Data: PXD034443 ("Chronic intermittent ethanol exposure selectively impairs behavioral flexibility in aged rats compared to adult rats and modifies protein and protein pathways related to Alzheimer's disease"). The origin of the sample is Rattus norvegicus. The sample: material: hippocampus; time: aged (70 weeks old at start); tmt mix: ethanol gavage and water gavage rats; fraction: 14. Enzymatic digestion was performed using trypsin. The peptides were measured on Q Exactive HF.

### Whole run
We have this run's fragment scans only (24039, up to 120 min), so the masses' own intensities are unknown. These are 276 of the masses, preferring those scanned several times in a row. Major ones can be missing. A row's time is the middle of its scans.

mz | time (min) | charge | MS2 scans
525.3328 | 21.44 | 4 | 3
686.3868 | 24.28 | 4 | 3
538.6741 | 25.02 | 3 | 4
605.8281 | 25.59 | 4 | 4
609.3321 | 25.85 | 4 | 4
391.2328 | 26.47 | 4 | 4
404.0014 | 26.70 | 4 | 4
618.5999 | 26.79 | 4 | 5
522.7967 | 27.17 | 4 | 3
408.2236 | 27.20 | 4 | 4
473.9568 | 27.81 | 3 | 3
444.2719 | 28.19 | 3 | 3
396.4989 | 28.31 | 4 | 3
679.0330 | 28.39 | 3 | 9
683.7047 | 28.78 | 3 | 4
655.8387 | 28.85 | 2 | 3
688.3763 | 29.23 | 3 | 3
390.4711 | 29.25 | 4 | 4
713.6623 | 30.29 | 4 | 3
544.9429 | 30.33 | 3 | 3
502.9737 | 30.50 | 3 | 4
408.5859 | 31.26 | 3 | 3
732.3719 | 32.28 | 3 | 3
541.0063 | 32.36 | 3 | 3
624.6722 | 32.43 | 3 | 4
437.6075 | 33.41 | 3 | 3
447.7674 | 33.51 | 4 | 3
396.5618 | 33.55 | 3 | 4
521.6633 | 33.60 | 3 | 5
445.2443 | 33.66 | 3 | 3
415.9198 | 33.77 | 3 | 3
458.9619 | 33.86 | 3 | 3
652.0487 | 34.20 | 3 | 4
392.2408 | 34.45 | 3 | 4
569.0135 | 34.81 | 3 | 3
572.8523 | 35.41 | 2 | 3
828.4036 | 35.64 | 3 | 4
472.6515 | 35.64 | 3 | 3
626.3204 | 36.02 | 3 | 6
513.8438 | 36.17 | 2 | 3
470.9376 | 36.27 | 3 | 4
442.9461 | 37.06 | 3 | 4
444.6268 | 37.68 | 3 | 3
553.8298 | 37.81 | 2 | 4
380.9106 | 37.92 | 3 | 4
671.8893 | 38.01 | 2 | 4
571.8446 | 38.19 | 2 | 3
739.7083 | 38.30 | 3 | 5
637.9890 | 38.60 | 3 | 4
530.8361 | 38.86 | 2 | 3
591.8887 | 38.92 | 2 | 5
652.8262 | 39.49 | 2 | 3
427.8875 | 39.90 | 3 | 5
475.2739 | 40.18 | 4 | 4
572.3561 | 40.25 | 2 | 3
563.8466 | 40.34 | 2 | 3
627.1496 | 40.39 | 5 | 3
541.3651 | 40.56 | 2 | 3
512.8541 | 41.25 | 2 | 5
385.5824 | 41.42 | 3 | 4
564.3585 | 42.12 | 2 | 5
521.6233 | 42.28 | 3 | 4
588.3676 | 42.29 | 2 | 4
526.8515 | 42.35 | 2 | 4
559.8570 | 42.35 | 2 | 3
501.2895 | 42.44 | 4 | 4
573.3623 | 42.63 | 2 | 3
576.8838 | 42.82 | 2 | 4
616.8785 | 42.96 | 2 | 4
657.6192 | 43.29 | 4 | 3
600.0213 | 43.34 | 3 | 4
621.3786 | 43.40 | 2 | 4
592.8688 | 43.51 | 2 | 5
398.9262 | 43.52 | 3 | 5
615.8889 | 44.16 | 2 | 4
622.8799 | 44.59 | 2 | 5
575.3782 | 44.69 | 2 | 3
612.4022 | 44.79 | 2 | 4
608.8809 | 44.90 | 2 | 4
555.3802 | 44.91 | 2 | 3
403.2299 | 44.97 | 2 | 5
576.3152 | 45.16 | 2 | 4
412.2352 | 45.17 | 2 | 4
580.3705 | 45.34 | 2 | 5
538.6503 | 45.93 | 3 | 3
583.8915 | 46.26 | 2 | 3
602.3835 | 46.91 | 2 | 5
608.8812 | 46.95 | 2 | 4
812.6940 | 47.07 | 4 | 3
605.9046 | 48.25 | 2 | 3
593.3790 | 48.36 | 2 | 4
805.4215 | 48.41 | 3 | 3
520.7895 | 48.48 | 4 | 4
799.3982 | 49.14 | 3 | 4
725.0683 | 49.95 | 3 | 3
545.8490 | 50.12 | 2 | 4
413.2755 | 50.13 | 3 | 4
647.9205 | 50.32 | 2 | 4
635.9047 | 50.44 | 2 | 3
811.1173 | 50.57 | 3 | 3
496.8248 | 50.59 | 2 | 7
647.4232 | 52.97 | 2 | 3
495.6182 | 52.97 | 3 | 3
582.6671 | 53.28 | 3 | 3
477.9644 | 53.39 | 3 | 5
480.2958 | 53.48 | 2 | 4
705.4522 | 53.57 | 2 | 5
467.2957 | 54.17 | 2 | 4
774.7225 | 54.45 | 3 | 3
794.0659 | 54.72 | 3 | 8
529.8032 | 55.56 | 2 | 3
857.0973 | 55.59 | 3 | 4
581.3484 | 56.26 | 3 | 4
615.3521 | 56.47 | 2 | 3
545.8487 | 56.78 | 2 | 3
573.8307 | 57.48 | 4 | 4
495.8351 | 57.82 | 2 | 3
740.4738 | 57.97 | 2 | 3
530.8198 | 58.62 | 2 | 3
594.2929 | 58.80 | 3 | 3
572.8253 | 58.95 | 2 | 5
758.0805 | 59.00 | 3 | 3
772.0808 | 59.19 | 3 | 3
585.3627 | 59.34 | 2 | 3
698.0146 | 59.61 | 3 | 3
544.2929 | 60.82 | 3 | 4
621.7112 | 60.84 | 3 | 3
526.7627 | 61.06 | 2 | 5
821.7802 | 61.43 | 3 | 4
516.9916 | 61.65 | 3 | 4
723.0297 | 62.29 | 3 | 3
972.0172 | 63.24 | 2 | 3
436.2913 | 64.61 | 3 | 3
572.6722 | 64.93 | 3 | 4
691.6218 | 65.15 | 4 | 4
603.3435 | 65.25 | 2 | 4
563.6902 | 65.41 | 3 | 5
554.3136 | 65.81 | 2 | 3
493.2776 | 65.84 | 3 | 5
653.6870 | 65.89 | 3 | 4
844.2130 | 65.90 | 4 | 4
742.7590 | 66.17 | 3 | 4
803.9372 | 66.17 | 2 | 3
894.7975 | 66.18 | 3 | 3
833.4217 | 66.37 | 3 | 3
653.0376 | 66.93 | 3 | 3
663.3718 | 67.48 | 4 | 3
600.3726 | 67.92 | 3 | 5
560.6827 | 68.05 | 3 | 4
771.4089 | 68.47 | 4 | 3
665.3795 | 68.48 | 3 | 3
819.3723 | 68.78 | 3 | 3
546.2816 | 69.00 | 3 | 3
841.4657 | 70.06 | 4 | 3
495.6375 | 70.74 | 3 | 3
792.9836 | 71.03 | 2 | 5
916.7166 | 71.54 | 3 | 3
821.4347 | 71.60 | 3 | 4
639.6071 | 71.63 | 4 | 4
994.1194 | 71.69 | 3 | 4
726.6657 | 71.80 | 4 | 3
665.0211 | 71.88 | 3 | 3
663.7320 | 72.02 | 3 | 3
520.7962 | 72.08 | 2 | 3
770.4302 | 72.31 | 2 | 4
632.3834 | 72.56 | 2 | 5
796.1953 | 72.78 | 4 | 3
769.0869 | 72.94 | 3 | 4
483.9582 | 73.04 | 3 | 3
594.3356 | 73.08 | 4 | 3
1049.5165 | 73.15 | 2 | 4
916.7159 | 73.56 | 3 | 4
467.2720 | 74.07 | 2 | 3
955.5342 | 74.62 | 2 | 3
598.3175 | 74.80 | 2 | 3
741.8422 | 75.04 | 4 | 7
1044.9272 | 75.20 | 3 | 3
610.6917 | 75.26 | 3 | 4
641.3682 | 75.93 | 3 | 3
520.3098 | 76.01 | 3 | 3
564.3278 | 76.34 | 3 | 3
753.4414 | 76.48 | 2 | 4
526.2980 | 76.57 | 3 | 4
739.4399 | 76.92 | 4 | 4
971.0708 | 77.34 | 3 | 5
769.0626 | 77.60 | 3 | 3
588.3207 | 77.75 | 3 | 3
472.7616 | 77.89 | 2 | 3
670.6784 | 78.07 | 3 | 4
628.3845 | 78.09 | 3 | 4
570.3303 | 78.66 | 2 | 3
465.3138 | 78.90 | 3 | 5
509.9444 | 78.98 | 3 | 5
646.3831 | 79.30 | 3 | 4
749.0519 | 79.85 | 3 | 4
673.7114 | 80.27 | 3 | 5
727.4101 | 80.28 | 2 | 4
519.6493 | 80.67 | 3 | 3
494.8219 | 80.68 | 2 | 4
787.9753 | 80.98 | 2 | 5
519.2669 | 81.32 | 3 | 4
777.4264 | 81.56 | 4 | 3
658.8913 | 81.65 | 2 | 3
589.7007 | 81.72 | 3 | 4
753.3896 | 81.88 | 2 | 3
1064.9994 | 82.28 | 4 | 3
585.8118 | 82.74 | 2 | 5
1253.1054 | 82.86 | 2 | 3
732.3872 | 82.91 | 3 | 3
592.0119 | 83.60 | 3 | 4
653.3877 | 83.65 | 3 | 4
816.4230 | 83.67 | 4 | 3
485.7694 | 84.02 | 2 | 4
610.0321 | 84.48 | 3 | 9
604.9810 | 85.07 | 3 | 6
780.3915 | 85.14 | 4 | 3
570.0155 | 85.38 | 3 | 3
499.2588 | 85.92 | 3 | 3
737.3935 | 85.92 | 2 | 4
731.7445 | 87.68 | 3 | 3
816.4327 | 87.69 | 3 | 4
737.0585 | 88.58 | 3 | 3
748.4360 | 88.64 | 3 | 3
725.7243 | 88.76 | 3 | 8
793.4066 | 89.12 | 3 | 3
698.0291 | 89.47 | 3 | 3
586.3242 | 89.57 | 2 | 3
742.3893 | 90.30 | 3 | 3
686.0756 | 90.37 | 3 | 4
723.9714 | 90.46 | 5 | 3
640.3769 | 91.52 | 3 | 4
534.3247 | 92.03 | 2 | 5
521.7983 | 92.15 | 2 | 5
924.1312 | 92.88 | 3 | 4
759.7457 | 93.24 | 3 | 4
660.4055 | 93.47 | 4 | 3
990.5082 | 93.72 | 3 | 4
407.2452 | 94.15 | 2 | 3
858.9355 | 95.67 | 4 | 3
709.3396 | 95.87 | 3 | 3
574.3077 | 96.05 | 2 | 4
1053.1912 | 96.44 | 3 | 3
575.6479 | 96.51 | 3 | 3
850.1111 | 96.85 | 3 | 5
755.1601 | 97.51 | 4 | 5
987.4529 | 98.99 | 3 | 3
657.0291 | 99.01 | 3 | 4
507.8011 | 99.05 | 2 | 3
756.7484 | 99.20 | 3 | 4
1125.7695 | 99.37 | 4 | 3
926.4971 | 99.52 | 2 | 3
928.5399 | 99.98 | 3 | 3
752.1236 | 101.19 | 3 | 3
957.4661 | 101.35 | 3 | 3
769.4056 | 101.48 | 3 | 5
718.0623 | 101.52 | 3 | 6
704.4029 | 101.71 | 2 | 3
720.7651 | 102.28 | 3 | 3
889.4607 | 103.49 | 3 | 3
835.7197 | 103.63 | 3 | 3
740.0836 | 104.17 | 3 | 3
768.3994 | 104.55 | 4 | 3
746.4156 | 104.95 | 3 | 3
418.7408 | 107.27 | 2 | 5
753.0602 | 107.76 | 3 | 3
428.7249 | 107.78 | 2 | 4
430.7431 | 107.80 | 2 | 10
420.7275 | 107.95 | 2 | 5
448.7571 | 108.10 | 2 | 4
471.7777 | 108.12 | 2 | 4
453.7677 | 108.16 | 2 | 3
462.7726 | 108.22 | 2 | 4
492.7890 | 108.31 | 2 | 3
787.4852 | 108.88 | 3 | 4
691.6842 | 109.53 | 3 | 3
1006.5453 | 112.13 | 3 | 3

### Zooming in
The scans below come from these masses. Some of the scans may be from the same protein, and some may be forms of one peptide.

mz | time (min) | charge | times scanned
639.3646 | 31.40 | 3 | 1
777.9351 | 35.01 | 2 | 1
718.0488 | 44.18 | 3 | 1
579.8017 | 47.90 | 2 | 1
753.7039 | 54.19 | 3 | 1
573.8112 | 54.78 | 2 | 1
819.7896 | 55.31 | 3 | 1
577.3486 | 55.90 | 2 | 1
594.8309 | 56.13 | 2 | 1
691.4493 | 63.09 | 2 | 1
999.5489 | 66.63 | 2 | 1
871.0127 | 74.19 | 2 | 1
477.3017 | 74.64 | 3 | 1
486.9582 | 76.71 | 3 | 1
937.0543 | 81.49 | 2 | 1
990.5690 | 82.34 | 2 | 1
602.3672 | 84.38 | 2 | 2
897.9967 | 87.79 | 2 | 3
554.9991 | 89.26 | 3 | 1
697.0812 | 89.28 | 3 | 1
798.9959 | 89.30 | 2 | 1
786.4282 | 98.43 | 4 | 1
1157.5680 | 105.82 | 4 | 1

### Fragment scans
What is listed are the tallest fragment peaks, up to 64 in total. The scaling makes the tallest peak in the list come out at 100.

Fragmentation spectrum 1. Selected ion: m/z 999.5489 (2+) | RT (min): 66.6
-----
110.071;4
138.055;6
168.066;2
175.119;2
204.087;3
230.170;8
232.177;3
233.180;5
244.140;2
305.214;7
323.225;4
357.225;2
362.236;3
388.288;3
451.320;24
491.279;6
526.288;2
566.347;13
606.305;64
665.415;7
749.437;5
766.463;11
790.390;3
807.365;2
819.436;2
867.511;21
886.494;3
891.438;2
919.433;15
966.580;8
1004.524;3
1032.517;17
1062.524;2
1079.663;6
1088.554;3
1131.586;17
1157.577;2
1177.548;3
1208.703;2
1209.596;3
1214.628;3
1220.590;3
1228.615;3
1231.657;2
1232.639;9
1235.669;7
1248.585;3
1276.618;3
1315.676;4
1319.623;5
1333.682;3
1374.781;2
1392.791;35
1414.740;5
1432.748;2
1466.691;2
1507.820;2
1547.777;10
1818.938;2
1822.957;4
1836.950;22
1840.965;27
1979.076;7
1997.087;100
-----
Peak annotations: y1 at 451.32; y2 at 566.35; y3 at 665.42; y4 at 766.46; y5 at 867.51; y6 at 966.58; y7 at 1079.66; y8 at 1208.70; y10 at 1392.79; y11 at 1507.82; b1 at 362.24; b2 at 491.28; b3 at 606.31; b5 at 790.39; b6 at 919.43; b7 at 1032.52; b8 at 1131.59; b9 at 1232.64; b10 at 1333.68; b11 at 1432.75; b12 at 1547.78; y4-NH3 at 749.44; y10-H2O at 1374.78; b9-H2O at 1214.63; b10-H2O at 1315.68; b11-H2O at 1414.74; a6 at 891.44; a7 at 1004.52; internal-PSELV at 526.29; whole tag at 305.21
Best hit: [+304.2071]-GEDPSELVTTVDK[+304.2071]
Match probability: 0.99
Could also be: none
Protein: LEM domain nuclear envelope protein 2 (Lemd2, A0ABK0LKT7)

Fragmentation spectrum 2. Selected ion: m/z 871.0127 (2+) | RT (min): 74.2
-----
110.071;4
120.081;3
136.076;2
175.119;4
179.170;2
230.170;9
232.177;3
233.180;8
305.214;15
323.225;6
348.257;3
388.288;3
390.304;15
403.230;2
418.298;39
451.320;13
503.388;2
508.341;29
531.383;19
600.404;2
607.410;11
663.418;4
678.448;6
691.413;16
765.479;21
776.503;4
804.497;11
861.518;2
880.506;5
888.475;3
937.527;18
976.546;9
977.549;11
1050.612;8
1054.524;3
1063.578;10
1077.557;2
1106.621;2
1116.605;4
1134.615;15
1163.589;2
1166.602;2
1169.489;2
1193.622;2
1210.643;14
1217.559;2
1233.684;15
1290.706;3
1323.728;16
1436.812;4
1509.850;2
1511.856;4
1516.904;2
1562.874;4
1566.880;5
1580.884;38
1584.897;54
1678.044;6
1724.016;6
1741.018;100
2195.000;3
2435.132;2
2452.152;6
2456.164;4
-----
Peak annotations: y1 at 451.32; y2 at 508.34; y3 at 607.41; y4 at 678.45; y5 at 765.48; y6 at 880.51; y7 at 937.53; y8 at 1050.61; y9 at 1210.64; y10 at 1323.73; b1 at 418.30; b2 at 531.38; b3 at 691.41; b4 at 804.50; b5 at 861.52; b6 at 976.55; b7 at 1063.58; b8 at 1134.62; b9 at 1233.68; b10 at 1290.71; y9-NH3 at 1193.62; b8-H2O at 1116.61; a1 at 390.30; a2 at 503.39; a3 at 663.42; a4 at 776.50; a8 at 1106.62; p at 1741.02; whole tag at 305.21; b6 M+1 at 977.55
Best hit: [+304.2071]-IIC[+57.0215]LGDSAVGK[+304.2071]
Match probability: 0.99
Could also be: none
Protein: RAB, member of RAS oncogene family like 2 (Rabl2, A0A0G2QC52)

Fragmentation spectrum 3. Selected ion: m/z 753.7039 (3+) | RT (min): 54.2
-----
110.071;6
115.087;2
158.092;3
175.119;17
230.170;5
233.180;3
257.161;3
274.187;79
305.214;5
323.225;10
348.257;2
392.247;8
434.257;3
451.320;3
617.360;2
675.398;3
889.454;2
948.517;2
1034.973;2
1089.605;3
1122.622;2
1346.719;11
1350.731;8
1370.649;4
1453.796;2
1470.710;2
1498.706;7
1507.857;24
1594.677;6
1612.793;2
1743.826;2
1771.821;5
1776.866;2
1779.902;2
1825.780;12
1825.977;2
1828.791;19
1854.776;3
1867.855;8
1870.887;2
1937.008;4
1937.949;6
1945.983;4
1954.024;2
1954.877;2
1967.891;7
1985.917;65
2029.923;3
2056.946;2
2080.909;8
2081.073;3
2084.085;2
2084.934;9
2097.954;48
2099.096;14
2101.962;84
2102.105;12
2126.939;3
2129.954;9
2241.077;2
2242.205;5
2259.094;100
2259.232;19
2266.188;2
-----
Peak annotations: y1 at 175.12; y2 at 274.19; y7 at 889.45; y17 at 1867.86; b1 at 392.25; b3 at 617.36; b11 at 1370.65; b12 at 1498.71; b14 at 1771.82; b15 at 1870.89; b16 at 1985.92; y1-NH3 at 158.09; y2-NH3 at 257.16; b16-H2O at 1967.89; a12 at 1470.71; a14 at 1743.83; p at 2259.09; whole tag at 305.21
Best hit: [+304.2071]-SPQSNGTSGVEQIC[+57.0215]VDVR, carrying a sodium ion in place of a proton (+21.982 Da) at an undetermined site
Match probability: 0.40
Could also be: none of these (confidence 0.60)
Protein: Glycoprotein m6b (Gpm6b, A0A0G2JZB8), if the peptide is right

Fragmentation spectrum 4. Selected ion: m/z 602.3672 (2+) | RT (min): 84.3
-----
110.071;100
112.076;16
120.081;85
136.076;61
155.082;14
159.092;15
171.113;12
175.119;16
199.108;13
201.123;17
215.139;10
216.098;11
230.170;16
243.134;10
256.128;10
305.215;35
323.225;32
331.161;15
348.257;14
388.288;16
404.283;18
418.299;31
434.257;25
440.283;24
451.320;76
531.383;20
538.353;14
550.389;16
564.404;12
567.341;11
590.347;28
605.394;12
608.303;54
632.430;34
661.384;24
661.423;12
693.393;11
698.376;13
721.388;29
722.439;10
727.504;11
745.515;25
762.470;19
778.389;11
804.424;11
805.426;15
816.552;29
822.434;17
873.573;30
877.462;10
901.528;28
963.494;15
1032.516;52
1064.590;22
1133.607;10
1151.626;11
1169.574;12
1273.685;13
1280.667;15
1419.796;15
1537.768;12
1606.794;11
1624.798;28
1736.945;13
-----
Peak annotations: y3 at 331.16; b1 at 418.30; b2 at 531.38; b3 at 632.43; b4 at 745.52; b5 at 816.55; b6 at 873.57; y2-H2O at 216.10; b4-H2O at 727.50; whole tag at 305.22
Best hit: [+304.2071]-IITLAGPTN
Match probability: 0.75
Could also be: none of these (confidence 0.25)
Protein: Poly(rC) binding protein 2 (Pcbp2, A0A0G2QC00), if the peptide is right

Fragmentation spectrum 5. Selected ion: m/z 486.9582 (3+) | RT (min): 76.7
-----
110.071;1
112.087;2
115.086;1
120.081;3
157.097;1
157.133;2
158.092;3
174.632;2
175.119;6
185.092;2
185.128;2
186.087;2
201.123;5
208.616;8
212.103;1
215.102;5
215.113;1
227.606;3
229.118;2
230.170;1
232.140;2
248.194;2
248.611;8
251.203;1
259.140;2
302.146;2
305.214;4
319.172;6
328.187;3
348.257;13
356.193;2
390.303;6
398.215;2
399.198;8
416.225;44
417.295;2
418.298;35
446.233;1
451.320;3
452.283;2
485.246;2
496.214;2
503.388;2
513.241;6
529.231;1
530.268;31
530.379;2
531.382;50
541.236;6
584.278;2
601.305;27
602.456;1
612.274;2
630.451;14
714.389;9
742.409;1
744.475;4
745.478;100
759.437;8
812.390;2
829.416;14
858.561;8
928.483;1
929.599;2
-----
Peak annotations: y1 at 175.12; y2 at 232.14; y3 at 319.17; y4 at 416.23; y4 2+ at 208.62; y5 at 530.27; y6 at 601.31; y7 at 714.39; y8 at 829.42; y9 at 928.48; b1 at 418.30; b2 at 531.38; b3 at 630.45; b4 at 745.48; b5 at 858.56; b6 at 929.60; y1-NH3 at 158.09; y2-NH3 at 215.11; y3-NH3 at 302.15; y4-H2O at 398.22; y4-NH3 at 399.20; y5-NH3 at 513.24; y6-NH3 at 584.28; y8-NH3 at 812.39; a1 at 390.30; a2 at 503.39; a3 at 602.46; internal-PS-CO at 157.10; internal-LA-CO at 157.13; internal-PS at 185.09; internal-LA at 185.13; internal-AN at 186.09; internal-DL-CO at 201.12; internal-NP at 212.10; internal-VD at 215.10; internal-DL at 229.12; internal-LVD at 328.19; imm(R-NH3) at 112.09; whole tag at 305.21
Best hit: [+304.2071]-ILVDLANPSGR
Match probability: 0.99
Could also be: none
Protein: Plexin-A1 (Plxna1, A0A8I6AGW9)

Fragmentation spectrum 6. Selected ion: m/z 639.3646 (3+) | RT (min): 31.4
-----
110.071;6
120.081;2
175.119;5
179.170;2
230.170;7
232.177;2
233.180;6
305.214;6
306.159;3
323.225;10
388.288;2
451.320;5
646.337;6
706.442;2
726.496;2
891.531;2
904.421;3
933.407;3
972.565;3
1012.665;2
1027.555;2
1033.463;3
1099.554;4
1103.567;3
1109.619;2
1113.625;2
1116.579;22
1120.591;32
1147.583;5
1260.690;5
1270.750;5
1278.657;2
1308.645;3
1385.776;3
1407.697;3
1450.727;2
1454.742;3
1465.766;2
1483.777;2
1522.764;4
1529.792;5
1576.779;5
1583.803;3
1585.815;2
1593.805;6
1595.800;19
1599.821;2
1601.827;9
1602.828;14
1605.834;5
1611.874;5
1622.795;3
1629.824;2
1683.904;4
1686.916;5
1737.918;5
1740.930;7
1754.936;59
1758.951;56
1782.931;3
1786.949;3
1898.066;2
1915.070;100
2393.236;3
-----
Peak annotations: y1 at 451.32; y3 at 1012.67; y5 at 1270.75; y6 at 1385.78; b3 at 646.34; b5 at 904.42; b6 at 1033.46; b7 at 1465.77; whole tag at 305.21
Best hit: [+304.2071]-PEDEEEK[+304.2071]K[+304.2071]
Match probability: 0.75
Could also be: none of these (confidence 0.25)
Protein: Heat shock protein HSP 90-alpha (Hsp90aa1, P82995) (or a close relative), if the peptide is right

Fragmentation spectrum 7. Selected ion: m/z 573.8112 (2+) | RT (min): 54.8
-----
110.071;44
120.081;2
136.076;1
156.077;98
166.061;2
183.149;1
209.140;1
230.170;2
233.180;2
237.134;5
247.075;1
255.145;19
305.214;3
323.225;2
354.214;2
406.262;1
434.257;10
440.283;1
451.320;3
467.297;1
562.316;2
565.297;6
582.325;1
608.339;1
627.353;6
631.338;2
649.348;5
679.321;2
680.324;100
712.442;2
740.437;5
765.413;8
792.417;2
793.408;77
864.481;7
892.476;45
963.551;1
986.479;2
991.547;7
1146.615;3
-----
Peak annotations: y1 at 156.08; y2 at 255.15; y3 at 354.21; y4 at 467.30; y5 at 582.33; b1 at 434.26; b2 at 565.30; b3 at 680.32; b4 at 793.41; b5 at 892.48; b6 at 991.55; y2-H2O at 237.13; a1 at 406.26; a4 at 765.41; a5 at 864.48; a6 at 963.55; p at 1146.62; internal-MD at 247.08; imm(H) at 110.07; whole tag at 305.21
Best hit: [+304.2071]-EMDIVVH
Match probability: 0.99
Could also be: none
Protein: Similar to Vacuolar protein sorting 26 homolog (VPS26 protein homolog), isoform CRA_a (Vps26b, M0R4K2)

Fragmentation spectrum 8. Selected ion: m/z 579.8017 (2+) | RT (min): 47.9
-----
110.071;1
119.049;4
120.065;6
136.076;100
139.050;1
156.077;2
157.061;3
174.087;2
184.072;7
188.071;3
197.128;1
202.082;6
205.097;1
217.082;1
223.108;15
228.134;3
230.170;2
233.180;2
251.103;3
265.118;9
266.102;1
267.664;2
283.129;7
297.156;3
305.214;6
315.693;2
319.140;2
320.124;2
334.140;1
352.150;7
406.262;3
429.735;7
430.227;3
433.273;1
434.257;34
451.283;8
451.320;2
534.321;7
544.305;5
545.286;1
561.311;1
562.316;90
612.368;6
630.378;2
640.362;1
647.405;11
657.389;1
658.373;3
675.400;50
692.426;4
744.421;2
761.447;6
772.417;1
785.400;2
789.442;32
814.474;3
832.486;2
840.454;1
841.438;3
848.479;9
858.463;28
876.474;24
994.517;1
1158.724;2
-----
Peak annotations: y1 at 120.07; y2 at 283.13; b1 at 434.26; b2 at 562.32; b3 at 675.40; b4 at 789.44; b5 at 876.47; y2-H2O at 265.12; y3-H2O at 352.15; b2-H2O at 544.31; b2-NH3 at 545.29; b3-H2O at 657.39; b3-NH3 at 658.37; b4-NH3 at 772.42; b5-H2O at 858.46; a1 at 406.26; a2 at 534.32; a3 at 647.41; a4 at 761.45; a5 at 848.48; internal-NS-CO at 174.09; internal-NS-H2O at 184.07; internal-NS at 202.08; internal-SY-CO at 223.11; internal-LN at 228.13; internal-SY at 251.10; imm(Y) at 136.08; whole tag at 305.21
Best hit: [+304.2071]-EQLNSYT
Match probability: 0.99
Could also be: none
Protein: Glycoprotein m6b (Gpm6b, A0A0G2JZB8)

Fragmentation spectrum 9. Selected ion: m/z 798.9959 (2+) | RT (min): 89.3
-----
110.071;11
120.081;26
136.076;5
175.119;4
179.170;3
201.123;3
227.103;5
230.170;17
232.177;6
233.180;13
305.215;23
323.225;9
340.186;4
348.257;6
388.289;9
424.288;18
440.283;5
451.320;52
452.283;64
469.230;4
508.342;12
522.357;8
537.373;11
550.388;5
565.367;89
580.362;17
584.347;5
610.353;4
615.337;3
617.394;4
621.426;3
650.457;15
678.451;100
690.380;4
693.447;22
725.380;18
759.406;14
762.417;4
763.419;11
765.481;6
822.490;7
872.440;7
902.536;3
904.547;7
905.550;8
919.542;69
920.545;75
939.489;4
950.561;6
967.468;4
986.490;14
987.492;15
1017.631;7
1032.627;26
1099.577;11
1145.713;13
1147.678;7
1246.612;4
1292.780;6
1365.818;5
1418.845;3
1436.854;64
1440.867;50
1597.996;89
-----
Peak annotations: y1 at 451.32; y2 at 580.36; y3 at 693.45; y4 at 822.49; y5 at 919.54; y6 at 1032.63; y7 at 1145.71; b1 at 452.28; b2 at 565.37; b3 at 678.45; b5 at 904.55; b6 at 1017.63; a1 at 424.29; a2 at 537.37; a3 at 650.46; internal-PE at 227.10; internal-LPE at 340.19; internal-PELE at 469.23; imm(F) at 120.08; whole tag at 305.22; b5 M+1 at 905.55; y5 M+1 at 920.55
Best hit: [+304.2071]-FLLPELEK[+304.2071]
Match probability: 0.99
Could also be: none
Protein: FYVE, RhoGEF and PH domain-containing protein 4 (Fgd4, O88387)

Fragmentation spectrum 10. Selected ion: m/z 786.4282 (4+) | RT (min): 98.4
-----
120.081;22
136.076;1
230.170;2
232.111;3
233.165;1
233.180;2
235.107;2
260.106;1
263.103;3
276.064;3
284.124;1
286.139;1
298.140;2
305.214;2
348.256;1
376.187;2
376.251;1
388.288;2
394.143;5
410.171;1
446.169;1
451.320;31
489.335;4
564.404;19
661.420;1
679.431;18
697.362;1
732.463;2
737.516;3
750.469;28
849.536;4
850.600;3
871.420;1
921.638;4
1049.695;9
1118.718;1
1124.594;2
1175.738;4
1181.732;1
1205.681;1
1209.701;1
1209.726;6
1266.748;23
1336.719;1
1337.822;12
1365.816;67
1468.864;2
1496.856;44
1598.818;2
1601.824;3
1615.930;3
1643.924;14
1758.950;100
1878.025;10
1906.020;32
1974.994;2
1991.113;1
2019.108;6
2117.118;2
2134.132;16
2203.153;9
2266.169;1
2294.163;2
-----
Peak annotations: y1 at 451.32; y2 at 564.40; y3 at 679.43; y4 at 750.47; y5 at 849.54; y7 at 1124.59; b1 at 737.52; b2 at 850.60; b3 at 921.64; b4 at 1049.70; b5 at 1209.73; b6 at 1266.75; b7 at 1365.82; b8 at 1496.86; b9 at 1643.92; b10 at 1758.95; b11 at 1906.02; b12 at 2019.11; b13 at 2134.13; b14 at 2294.16; y3-H2O at 661.42; y4-H2O at 732.46; b13-NH3 at 2117.12; a5 at 1181.73; a7 at 1337.82; a8 at 1468.86; a9 at 1615.93; a11 at 1878.03; a12 at 1991.11; a14 at 2266.17; internal-C[+57.0215]V-CO at 232.11; internal-FD-CO at 235.11; internal-C[+57.0215]V at 260.11; internal-FD at 263.10; internal-DC[+57.0215] at 276.06; internal-VAD at 286.14; internal-DFL at 376.19; internal-MFD at 394.14; internal-FDF at 410.17; internal-DC[+57.0215]VA at 446.17; imm(F) at 120.08; whole tag at 305.21
Best hit: [+304.2071]-K[+304.2071]LAQC[+57.0215]GVMFDFLDC[+57.0215]VADLK[+304.2071]
Match probability: 0.99
Could also be: none
Protein: Serine/threonine-protein phosphatase 2A 56 kDa regulatory subunit beta isoform (Ppp2r5b, Q80W83)

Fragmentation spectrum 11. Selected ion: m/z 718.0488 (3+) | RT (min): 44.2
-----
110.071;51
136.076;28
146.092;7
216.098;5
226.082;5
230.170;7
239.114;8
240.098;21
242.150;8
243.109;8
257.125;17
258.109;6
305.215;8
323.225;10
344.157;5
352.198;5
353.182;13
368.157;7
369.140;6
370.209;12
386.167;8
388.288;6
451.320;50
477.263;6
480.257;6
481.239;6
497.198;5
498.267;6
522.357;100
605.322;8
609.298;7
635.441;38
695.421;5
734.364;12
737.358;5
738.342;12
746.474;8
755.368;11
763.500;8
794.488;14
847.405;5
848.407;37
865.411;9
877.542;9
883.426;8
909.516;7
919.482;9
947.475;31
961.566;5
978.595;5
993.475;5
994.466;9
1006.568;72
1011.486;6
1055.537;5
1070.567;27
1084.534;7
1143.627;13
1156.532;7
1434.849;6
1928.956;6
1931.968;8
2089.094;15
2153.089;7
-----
Peak annotations: y1 at 451.32; y2 at 522.36; y3 at 635.44; y4 at 763.50; y5 at 877.54; y6 at 978.60; b2 at 257.13; b3 at 370.21; b4 at 498.27; b6 at 755.37; b7 at 883.43; b8 at 1011.49; y4-NH3 at 746.47; y6-NH3 at 961.57; b2-H2O at 239.11; b2-NH3 at 240.10; b3-H2O at 352.20; b3-NH3 at 353.18; b4-H2O at 480.26; b4-NH3 at 481.24; b5-NH3 at 609.30; b6-H2O at 737.36; b6-NH3 at 738.34; b7-H2O at 865.41; b8-H2O at 993.48; b8-NH3 at 994.47; b9-H2O at 1156.53; internal-TN at 216.10; internal-QL at 242.15; internal-NQ at 243.11; internal-QE at 258.11; internal-TNQ at 344.16; internal-QQE-H2O at 368.16; internal-QQE at 386.17; imm(Y) at 136.08; whole tag at 305.22
Best hit: QQLQQEQQYTNQLAK[+304.2071]
Match probability: 0.99
Could also be: none
Protein: Syntaxin-7 (Stx7, O70257)

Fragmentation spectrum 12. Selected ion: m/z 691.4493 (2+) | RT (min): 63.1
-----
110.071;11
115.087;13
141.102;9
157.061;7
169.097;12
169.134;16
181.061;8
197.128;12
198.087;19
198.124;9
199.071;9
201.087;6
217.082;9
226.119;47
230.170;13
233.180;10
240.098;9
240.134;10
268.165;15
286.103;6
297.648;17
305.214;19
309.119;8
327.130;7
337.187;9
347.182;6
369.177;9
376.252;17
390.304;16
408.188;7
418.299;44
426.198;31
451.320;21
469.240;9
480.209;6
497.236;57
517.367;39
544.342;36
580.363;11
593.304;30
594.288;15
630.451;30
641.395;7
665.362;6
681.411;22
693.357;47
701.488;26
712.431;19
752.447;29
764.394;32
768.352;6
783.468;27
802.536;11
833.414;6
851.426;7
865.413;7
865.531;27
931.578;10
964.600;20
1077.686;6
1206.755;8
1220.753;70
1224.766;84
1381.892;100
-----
Peak annotations: y1 at 451.32; y2 at 580.36; y3 at 681.41; y4 at 752.45; y5 at 865.53; y6 at 964.60; b1 at 418.30; b2 at 517.37; b3 at 630.45; b4 at 701.49; b5 at 802.54; b6 at 931.58; a1 at 390.30; p at 1381.89; whole tag at 305.21
Best hit: [+304.2071]-LVLATEK[+304.2071]
Match probability: 0.99
Could also be: none
Protein: Angiotensinogen (Agt, P01015)

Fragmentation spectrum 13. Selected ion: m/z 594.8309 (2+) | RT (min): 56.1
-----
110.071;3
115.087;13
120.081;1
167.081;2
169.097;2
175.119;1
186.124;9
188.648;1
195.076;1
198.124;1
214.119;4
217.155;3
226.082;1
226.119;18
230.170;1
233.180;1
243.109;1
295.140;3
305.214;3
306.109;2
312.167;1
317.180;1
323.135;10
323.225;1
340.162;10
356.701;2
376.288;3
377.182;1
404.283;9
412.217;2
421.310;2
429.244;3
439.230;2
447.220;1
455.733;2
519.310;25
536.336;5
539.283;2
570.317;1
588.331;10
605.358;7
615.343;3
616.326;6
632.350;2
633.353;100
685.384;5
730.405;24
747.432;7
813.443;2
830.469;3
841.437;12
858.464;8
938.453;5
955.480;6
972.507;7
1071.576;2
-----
Peak annotations: y2 at 217.16; b1 at 404.28; b2 at 519.31; b3 at 633.35; b4 at 730.41; b5 at 858.46; b6 at 972.51; b7 at 1071.58; y5-NH3 at 539.28; b3-H2O at 615.34; b3-NH3 at 616.33; b5-NH3 at 841.44; b6-NH3 at 955.48; a1 at 376.29; a3 at 605.36; a5 at 830.47; internal-NV-CO at 186.12; internal-PQ-CO at 198.12; internal-NV at 214.12; internal-PQ at 226.12; internal-QN at 243.11; internal-NPQ at 340.16; internal-PQNV at 439.23; whole tag at 305.21
Best hit: [+304.2071]-VDNPQNVV
Match probability: 0.99
Could also be: none
Protein: Angiotensinogen (Agt, P01015)

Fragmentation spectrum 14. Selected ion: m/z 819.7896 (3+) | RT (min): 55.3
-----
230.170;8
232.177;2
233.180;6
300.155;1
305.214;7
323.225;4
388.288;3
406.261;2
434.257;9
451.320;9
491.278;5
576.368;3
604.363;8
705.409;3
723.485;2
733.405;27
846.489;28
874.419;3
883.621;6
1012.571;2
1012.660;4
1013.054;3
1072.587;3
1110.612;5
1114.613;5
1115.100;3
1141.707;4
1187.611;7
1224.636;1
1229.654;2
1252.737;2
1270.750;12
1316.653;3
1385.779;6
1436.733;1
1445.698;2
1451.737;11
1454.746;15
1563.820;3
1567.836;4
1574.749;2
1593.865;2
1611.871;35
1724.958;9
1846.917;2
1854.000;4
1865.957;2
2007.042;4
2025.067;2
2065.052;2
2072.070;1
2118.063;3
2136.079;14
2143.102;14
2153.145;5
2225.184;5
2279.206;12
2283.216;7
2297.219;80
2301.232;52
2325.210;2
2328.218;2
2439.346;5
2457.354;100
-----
Peak annotations: y1 at 451.32; y2 at 883.62; y3 at 1012.66; y4 at 1141.71; y5 at 1270.75; y6 at 1385.78; y8 at 1611.87; y9 at 1724.96; y10 at 1854.00; b1 at 434.26; b2 at 491.28; b3 at 604.36; b4 at 733.41; b5 at 846.49; b7 at 1072.59; b8 at 1187.61; b9 at 1316.65; b10 at 1445.70; b11 at 1574.75; b12 at 2007.04; y5-H2O at 1252.74; y8-H2O at 1593.87; a1 at 406.26; a3 at 576.37; a4 at 705.41; p at 2457.35; internal-GLE at 300.16; whole tag at 305.21
Best hit: [+304.2071]-EGLELPEDEEEK[+304.2071]K[+304.2071]
Match probability: 0.99
Could also be: none
Protein: Heat shock protein HSP 90-alpha (Hsp90aa1, P82995) (or a close relative)

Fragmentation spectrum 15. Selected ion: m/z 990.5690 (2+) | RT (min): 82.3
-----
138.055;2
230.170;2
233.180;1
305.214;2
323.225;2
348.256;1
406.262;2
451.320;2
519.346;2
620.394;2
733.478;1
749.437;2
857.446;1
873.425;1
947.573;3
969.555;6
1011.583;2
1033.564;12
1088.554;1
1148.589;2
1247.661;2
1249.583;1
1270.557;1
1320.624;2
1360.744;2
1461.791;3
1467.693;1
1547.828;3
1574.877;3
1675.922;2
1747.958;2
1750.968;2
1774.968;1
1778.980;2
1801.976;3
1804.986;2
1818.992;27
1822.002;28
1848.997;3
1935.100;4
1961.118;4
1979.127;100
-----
Peak annotations: y1 at 451.32; y7 at 1011.58; y8 at 1148.59; y9 at 1247.66; y10 at 1360.74; y11 at 1461.79; y12 at 1574.88; b1 at 406.26; b2 at 519.35; b3 at 620.39; b4 at 733.48; b6 at 969.56; whole tag at 305.21
Best hit: [+304.2071]-TLTIVDTGIGMTK[+304.2071] with a sodium ion in place of a proton (+21.982 Da) (unlocalised)
Match probability: 0.20
Could also be: [+304.2071]-TLTLVDTGIGMTK[+304.2071] + a sodium ion in place of a proton (+21.982 Da) (site open) (confidence 0.20); none of these (confidence 0.60)
These differ only by I and L, which have the same mass.
Protein: Heat shock protein HSP 90-alpha (Hsp90aa1, P82995) (or a close relative), if the peptide is right

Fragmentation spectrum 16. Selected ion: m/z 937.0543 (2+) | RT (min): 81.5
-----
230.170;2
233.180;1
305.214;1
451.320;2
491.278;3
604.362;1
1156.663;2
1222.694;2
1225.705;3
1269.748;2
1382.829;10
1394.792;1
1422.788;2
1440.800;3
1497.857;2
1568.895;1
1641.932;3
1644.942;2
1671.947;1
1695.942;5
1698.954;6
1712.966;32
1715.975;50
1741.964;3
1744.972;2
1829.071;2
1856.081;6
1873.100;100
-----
Peak annotations: nothing assigned
Best hit: no confident match

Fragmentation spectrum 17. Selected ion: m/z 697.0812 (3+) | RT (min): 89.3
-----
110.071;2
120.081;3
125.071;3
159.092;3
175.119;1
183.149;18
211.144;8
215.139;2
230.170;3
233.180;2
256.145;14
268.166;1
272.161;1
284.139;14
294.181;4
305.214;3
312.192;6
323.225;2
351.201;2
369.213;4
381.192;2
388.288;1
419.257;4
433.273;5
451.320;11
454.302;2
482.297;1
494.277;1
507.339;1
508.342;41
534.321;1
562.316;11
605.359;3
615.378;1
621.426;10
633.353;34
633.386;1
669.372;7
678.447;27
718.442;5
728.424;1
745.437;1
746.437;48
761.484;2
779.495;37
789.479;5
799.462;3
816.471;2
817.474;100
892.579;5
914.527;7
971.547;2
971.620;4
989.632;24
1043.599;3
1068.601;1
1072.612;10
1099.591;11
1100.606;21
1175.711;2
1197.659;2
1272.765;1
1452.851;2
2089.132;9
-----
Peak annotations: y1 at 451.32; y2 at 508.34; y3 at 621.43; y4 at 678.45; y5 at 779.50; y6 at 892.58; y7 at 989.63; y8 at 1175.71; y9 at 1272.77; b1 at 433.27; b2 at 562.32; b3 at 633.35; b4 at 746.44; b5 at 817.47; b6 at 914.53; b7 at 1100.61; b8 at 1197.66; y5-H2O at 761.48; y7-H2O at 971.62; b4-H2O at 728.42; b5-H2O at 799.46; a2 at 534.32; a3 at 605.36; a4 at 718.44; a5 at 789.48; a7 at 1072.61; internal-PI-CO at 183.15; internal-PI at 211.14; internal-IT at 215.14; internal-PW-CO at 256.15; internal-ITG at 272.16; internal-PW at 284.14; internal-PIT-H2O at 294.18; internal-PIT at 312.19; internal-PITG at 369.21; internal-PWP at 381.19; internal-PITGL at 482.30; internal-PWPI at 494.28; imm(W) at 159.09; whole tag at 305.21
Best hit: [+304.2071]-QEALAPWPITGLGK[+304.2071]
Match probability: 0.99
Could also be: none
Protein: Transmembrane protein 245 (Tmem245, D3ZXD8)

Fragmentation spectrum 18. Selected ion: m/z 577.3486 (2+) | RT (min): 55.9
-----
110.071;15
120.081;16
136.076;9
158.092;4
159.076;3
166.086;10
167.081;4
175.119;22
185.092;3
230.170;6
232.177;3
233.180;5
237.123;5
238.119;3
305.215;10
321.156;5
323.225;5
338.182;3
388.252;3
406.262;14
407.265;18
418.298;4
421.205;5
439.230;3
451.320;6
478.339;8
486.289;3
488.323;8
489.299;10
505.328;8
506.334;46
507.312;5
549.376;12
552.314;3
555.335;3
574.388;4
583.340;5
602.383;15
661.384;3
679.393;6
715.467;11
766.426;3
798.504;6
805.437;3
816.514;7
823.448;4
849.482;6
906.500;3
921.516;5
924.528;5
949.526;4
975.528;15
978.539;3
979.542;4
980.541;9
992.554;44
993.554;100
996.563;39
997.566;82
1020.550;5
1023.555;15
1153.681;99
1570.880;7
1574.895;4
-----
Peak annotations: y1 at 175.12; y2 at 338.18; y3 at 439.23; y4 at 552.31; b2 at 489.30; b3 at 602.38; b4 at 715.47; b5 at 816.51; y1-NH3 at 158.09; y2-NH3 at 321.16; b5-H2O at 798.50; a3 at 574.39; imm(Y) at 136.08; whole tag at 305.22
Best hit: [+304.2071]-PSILTYR
Match probability: 0.70
Could also be: none of these (confidence 0.30)
Protein: Haloacid dehalogenase like hydrolase domain containing 5 (Hdhd5, D3ZQB6), if the peptide is right

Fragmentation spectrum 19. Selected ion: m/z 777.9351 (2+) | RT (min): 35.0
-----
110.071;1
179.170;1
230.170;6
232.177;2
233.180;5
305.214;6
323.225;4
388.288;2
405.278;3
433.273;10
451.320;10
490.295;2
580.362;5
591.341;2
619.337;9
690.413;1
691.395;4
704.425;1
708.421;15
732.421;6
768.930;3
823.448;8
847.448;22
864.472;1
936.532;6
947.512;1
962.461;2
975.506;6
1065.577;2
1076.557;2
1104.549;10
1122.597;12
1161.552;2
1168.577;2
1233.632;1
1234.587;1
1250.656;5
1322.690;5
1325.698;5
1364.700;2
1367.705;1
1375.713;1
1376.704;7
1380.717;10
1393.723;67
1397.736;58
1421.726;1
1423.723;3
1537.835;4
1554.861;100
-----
Peak annotations: y1 at 451.32; y2 at 580.36; y3 at 708.42; y4 at 823.45; y5 at 936.53; y6 at 1065.58; y7 at 1122.60; b1 at 433.27; b2 at 490.30; b3 at 619.34; b4 at 732.42; b5 at 847.45; b6 at 975.51; b7 at 1104.55; y3-H2O at 690.41; y3-NH3 at 691.40; a1 at 405.28; a3 at 591.34; a4 at 704.43; a6 at 947.51; a7 at 1076.56; p-H2O 2+ at 768.93; p at 1554.86; whole tag at 305.21
Best hit: [+304.2071]-QGELDQEK[+304.2071]
Match probability: 0.99
Could also be: none
Protein: RAB, member of RAS oncogene family like 2 (Rabl2, A0A0G2QC52)

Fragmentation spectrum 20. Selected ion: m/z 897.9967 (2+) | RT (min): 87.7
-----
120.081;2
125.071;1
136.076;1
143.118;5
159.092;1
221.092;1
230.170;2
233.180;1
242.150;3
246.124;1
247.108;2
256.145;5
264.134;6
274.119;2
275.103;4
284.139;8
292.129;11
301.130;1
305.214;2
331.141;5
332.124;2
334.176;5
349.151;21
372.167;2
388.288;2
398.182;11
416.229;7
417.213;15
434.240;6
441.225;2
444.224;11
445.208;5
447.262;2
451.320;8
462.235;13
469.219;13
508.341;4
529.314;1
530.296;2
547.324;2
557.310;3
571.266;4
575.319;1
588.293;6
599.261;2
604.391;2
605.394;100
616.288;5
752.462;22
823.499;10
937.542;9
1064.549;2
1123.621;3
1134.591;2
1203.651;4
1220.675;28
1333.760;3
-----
Peak annotations: y1 at 451.32; y2 at 508.34; y3 at 605.39; y4 at 752.46; y5 at 823.50; y6 at 937.54; y7 at 1123.62; y8 at 1220.68; y9 at 1333.76; b2 at 292.13; b3 at 349.15; b4 at 462.24; b5 at 575.32; y8-NH3 at 1203.65; b2-H2O at 274.12; b2-NH3 at 275.10; b3-H2O at 331.14; b3-NH3 at 332.12; b4-H2O at 444.22; b4-NH3 at 445.21; b5-H2O at 557.31; a2 at 264.13; a4 at 434.24; a5 at 547.32; internal-YG at 221.09; internal-PW-CO at 256.15; internal-PW at 284.14; internal-WN at 301.13; internal-YGI at 334.18; internal-WNA at 372.17; internal-PWN at 398.18; internal-YGII at 447.26; internal-PWNA at 469.22; internal-PWNAF at 616.29; imm(F) at 120.08; imm(Y) at 136.08; imm(W) at 159.09; whole tag at 305.21
Best hit: QYGIIPWNAFPGK[+304.2071]
Match probability: 0.99
Could also be: none
Protein: Glycoprotein m6b (Gpm6b, A0A0G2JZB8)

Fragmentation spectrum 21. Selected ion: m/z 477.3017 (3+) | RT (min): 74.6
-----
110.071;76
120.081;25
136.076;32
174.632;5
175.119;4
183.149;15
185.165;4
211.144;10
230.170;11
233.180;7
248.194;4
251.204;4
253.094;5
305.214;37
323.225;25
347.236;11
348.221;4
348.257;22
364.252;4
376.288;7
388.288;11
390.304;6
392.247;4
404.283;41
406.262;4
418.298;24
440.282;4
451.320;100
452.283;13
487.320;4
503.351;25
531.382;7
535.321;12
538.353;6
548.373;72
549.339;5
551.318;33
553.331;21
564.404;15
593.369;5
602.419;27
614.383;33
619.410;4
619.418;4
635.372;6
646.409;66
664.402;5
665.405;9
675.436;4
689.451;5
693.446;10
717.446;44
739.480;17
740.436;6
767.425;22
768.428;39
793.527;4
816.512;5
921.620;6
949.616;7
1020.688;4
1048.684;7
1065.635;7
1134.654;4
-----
Peak annotations: y1 at 451.32; y2 at 614.38; b1 at 418.30; b2 at 531.38; b3 at 646.41; b4 at 717.45; b5 at 816.51; a1 at 390.30; a4 at 689.45; imm(Y) at 136.08; whole tag at 305.21
Best hit: [+304.2071]-LLDAVYK[+304.2071]
Match probability: 0.70
Could also be: [+304.2071]-ILDAVYK[+304.2071] (confidence 0.30)
These differ only by I and L, which have the same mass.
Protein: Plexin-A1 (Plxna1, A0A8I6AGW9)

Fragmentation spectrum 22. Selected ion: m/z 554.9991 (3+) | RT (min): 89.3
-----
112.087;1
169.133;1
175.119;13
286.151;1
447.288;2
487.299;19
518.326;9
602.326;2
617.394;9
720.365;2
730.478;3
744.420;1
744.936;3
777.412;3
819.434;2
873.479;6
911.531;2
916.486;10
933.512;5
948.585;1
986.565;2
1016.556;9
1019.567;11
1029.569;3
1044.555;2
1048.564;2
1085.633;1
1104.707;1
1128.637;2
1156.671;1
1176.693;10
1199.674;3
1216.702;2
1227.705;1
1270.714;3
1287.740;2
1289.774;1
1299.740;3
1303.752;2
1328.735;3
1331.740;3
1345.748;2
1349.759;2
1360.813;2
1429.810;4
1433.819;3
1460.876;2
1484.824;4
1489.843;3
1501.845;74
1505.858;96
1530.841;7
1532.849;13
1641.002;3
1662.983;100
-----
Peak annotations: nothing assigned
Best hit: not identified

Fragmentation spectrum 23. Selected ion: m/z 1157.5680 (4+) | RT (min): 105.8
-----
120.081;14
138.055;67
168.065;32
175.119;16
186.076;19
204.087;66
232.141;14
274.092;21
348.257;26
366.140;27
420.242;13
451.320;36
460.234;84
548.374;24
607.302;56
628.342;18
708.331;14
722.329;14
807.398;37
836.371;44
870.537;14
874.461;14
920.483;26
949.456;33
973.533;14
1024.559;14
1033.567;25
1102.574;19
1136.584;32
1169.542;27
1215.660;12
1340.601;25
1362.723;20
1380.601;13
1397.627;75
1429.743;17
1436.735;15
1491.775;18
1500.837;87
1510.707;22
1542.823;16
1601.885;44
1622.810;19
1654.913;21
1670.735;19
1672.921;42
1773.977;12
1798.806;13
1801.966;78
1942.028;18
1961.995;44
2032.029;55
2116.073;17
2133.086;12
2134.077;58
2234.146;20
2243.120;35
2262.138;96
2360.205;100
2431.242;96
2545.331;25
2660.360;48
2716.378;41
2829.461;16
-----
Peak annotations: nothing assigned
Best hit: unidentified

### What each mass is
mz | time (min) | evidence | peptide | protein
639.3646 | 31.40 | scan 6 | [+304.2071]-PEDEEEK[+304.2071]K[+304.2071] (uncertain) | Hsp90aa1 (or a close relative), if the peptide is right
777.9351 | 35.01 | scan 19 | [+304.2071]-QGELDQEK[+304.2071] | Rabl2
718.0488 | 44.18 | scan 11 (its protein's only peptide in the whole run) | QQLQQEQQYTNQLAK[+304.2071] | Stx7 (rests on one peptide)
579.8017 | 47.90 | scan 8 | [+304.2071]-EQLNSYT | Gpm6b
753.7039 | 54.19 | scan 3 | [+304.2071]-SPQSNGTSGVEQIC[+57.0215]VDVR with a sodium ion in place of a proton (+21.982 Da) (unlocalised) (only a guess) | Gpm6b, if the peptide is right
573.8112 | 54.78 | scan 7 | [+304.2071]-EMDIVVH | Vps26b
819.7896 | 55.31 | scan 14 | [+304.2071]-EGLELPEDEEEK[+304.2071]K[+304.2071] | Hsp90aa1 (or a close relative)
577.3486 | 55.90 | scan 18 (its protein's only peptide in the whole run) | [+304.2071]-PSILTYR (uncertain) | Hdhd5, if the peptide is right (rests on one peptide)
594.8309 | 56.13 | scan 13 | [+304.2071]-VDNPQNVV | Agt
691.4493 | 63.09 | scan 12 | [+304.2071]-LVLATEK[+304.2071] | Agt
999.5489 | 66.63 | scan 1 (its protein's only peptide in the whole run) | [+304.2071]-GEDPSELVTTVDK[+304.2071] | Lemd2 (rests on one peptide)
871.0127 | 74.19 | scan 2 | [+304.2071]-IIC[+57.0215]LGDSAVGK[+304.2071] | Rabl2
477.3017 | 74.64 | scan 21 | [+304.2071]-LLDAVYK[+304.2071] (I or L uncertain) | Plxna1
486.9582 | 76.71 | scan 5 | [+304.2071]-ILVDLANPSGR | Plxna1
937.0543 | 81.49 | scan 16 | no label | -
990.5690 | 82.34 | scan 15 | [+304.2071]-TLTIVDTGIGMTK[+304.2071] + a sodium ion in place of a proton (+21.982 Da) (site open) (only a guess) | Hsp90aa1 (or a close relative), if the peptide is right
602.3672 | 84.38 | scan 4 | [+304.2071]-IITLAGPTN (uncertain) | Pcbp2, if the peptide is right
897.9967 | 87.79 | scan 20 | QYGIIPWNAFPGK[+304.2071] | Gpm6b
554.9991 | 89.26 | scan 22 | no label | -
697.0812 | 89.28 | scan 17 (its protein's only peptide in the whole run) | [+304.2071]-QEALAPWPITGLGK[+304.2071] | Tmem245 (rests on one peptide)
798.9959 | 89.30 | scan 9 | [+304.2071]-FLLPELEK[+304.2071] | Fgd4
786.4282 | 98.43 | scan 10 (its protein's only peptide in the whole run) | [+304.2071]-K[+304.2071]LAQC[+57.0215]GVMFDFLDC[+57.0215]VADLK[+304.2071] | Ppp2r5b (rests on one peptide)
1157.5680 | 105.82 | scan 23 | no label | -

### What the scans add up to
- Scans 2 and 19: 2 peptides of RAB, member of RAS oncogene family like 2 (Rabl2, A0A0G2QC52). These scans cover residues 35-42 and 51-61 of its 250 residues.
- Scans 5 and 21: 2 peptides of Plexin-A1 (Plxna1, A0A8I6AGW9). These scans cover residues 559-569 and 1634-1640 of its 1995 residues.
- Scans 8 and 20: 2 peptides of Glycoprotein m6b (Gpm6b, A0A0G2JZB8). These scans cover residues 231-243 and 322-328 of its 328 residues. Scan 3 may belong here too.
- Scans 12 and 13: 2 peptides of Angiotensinogen (Agt, P01015). These scans cover residues 79-85 and 470-477 of its 477 residues.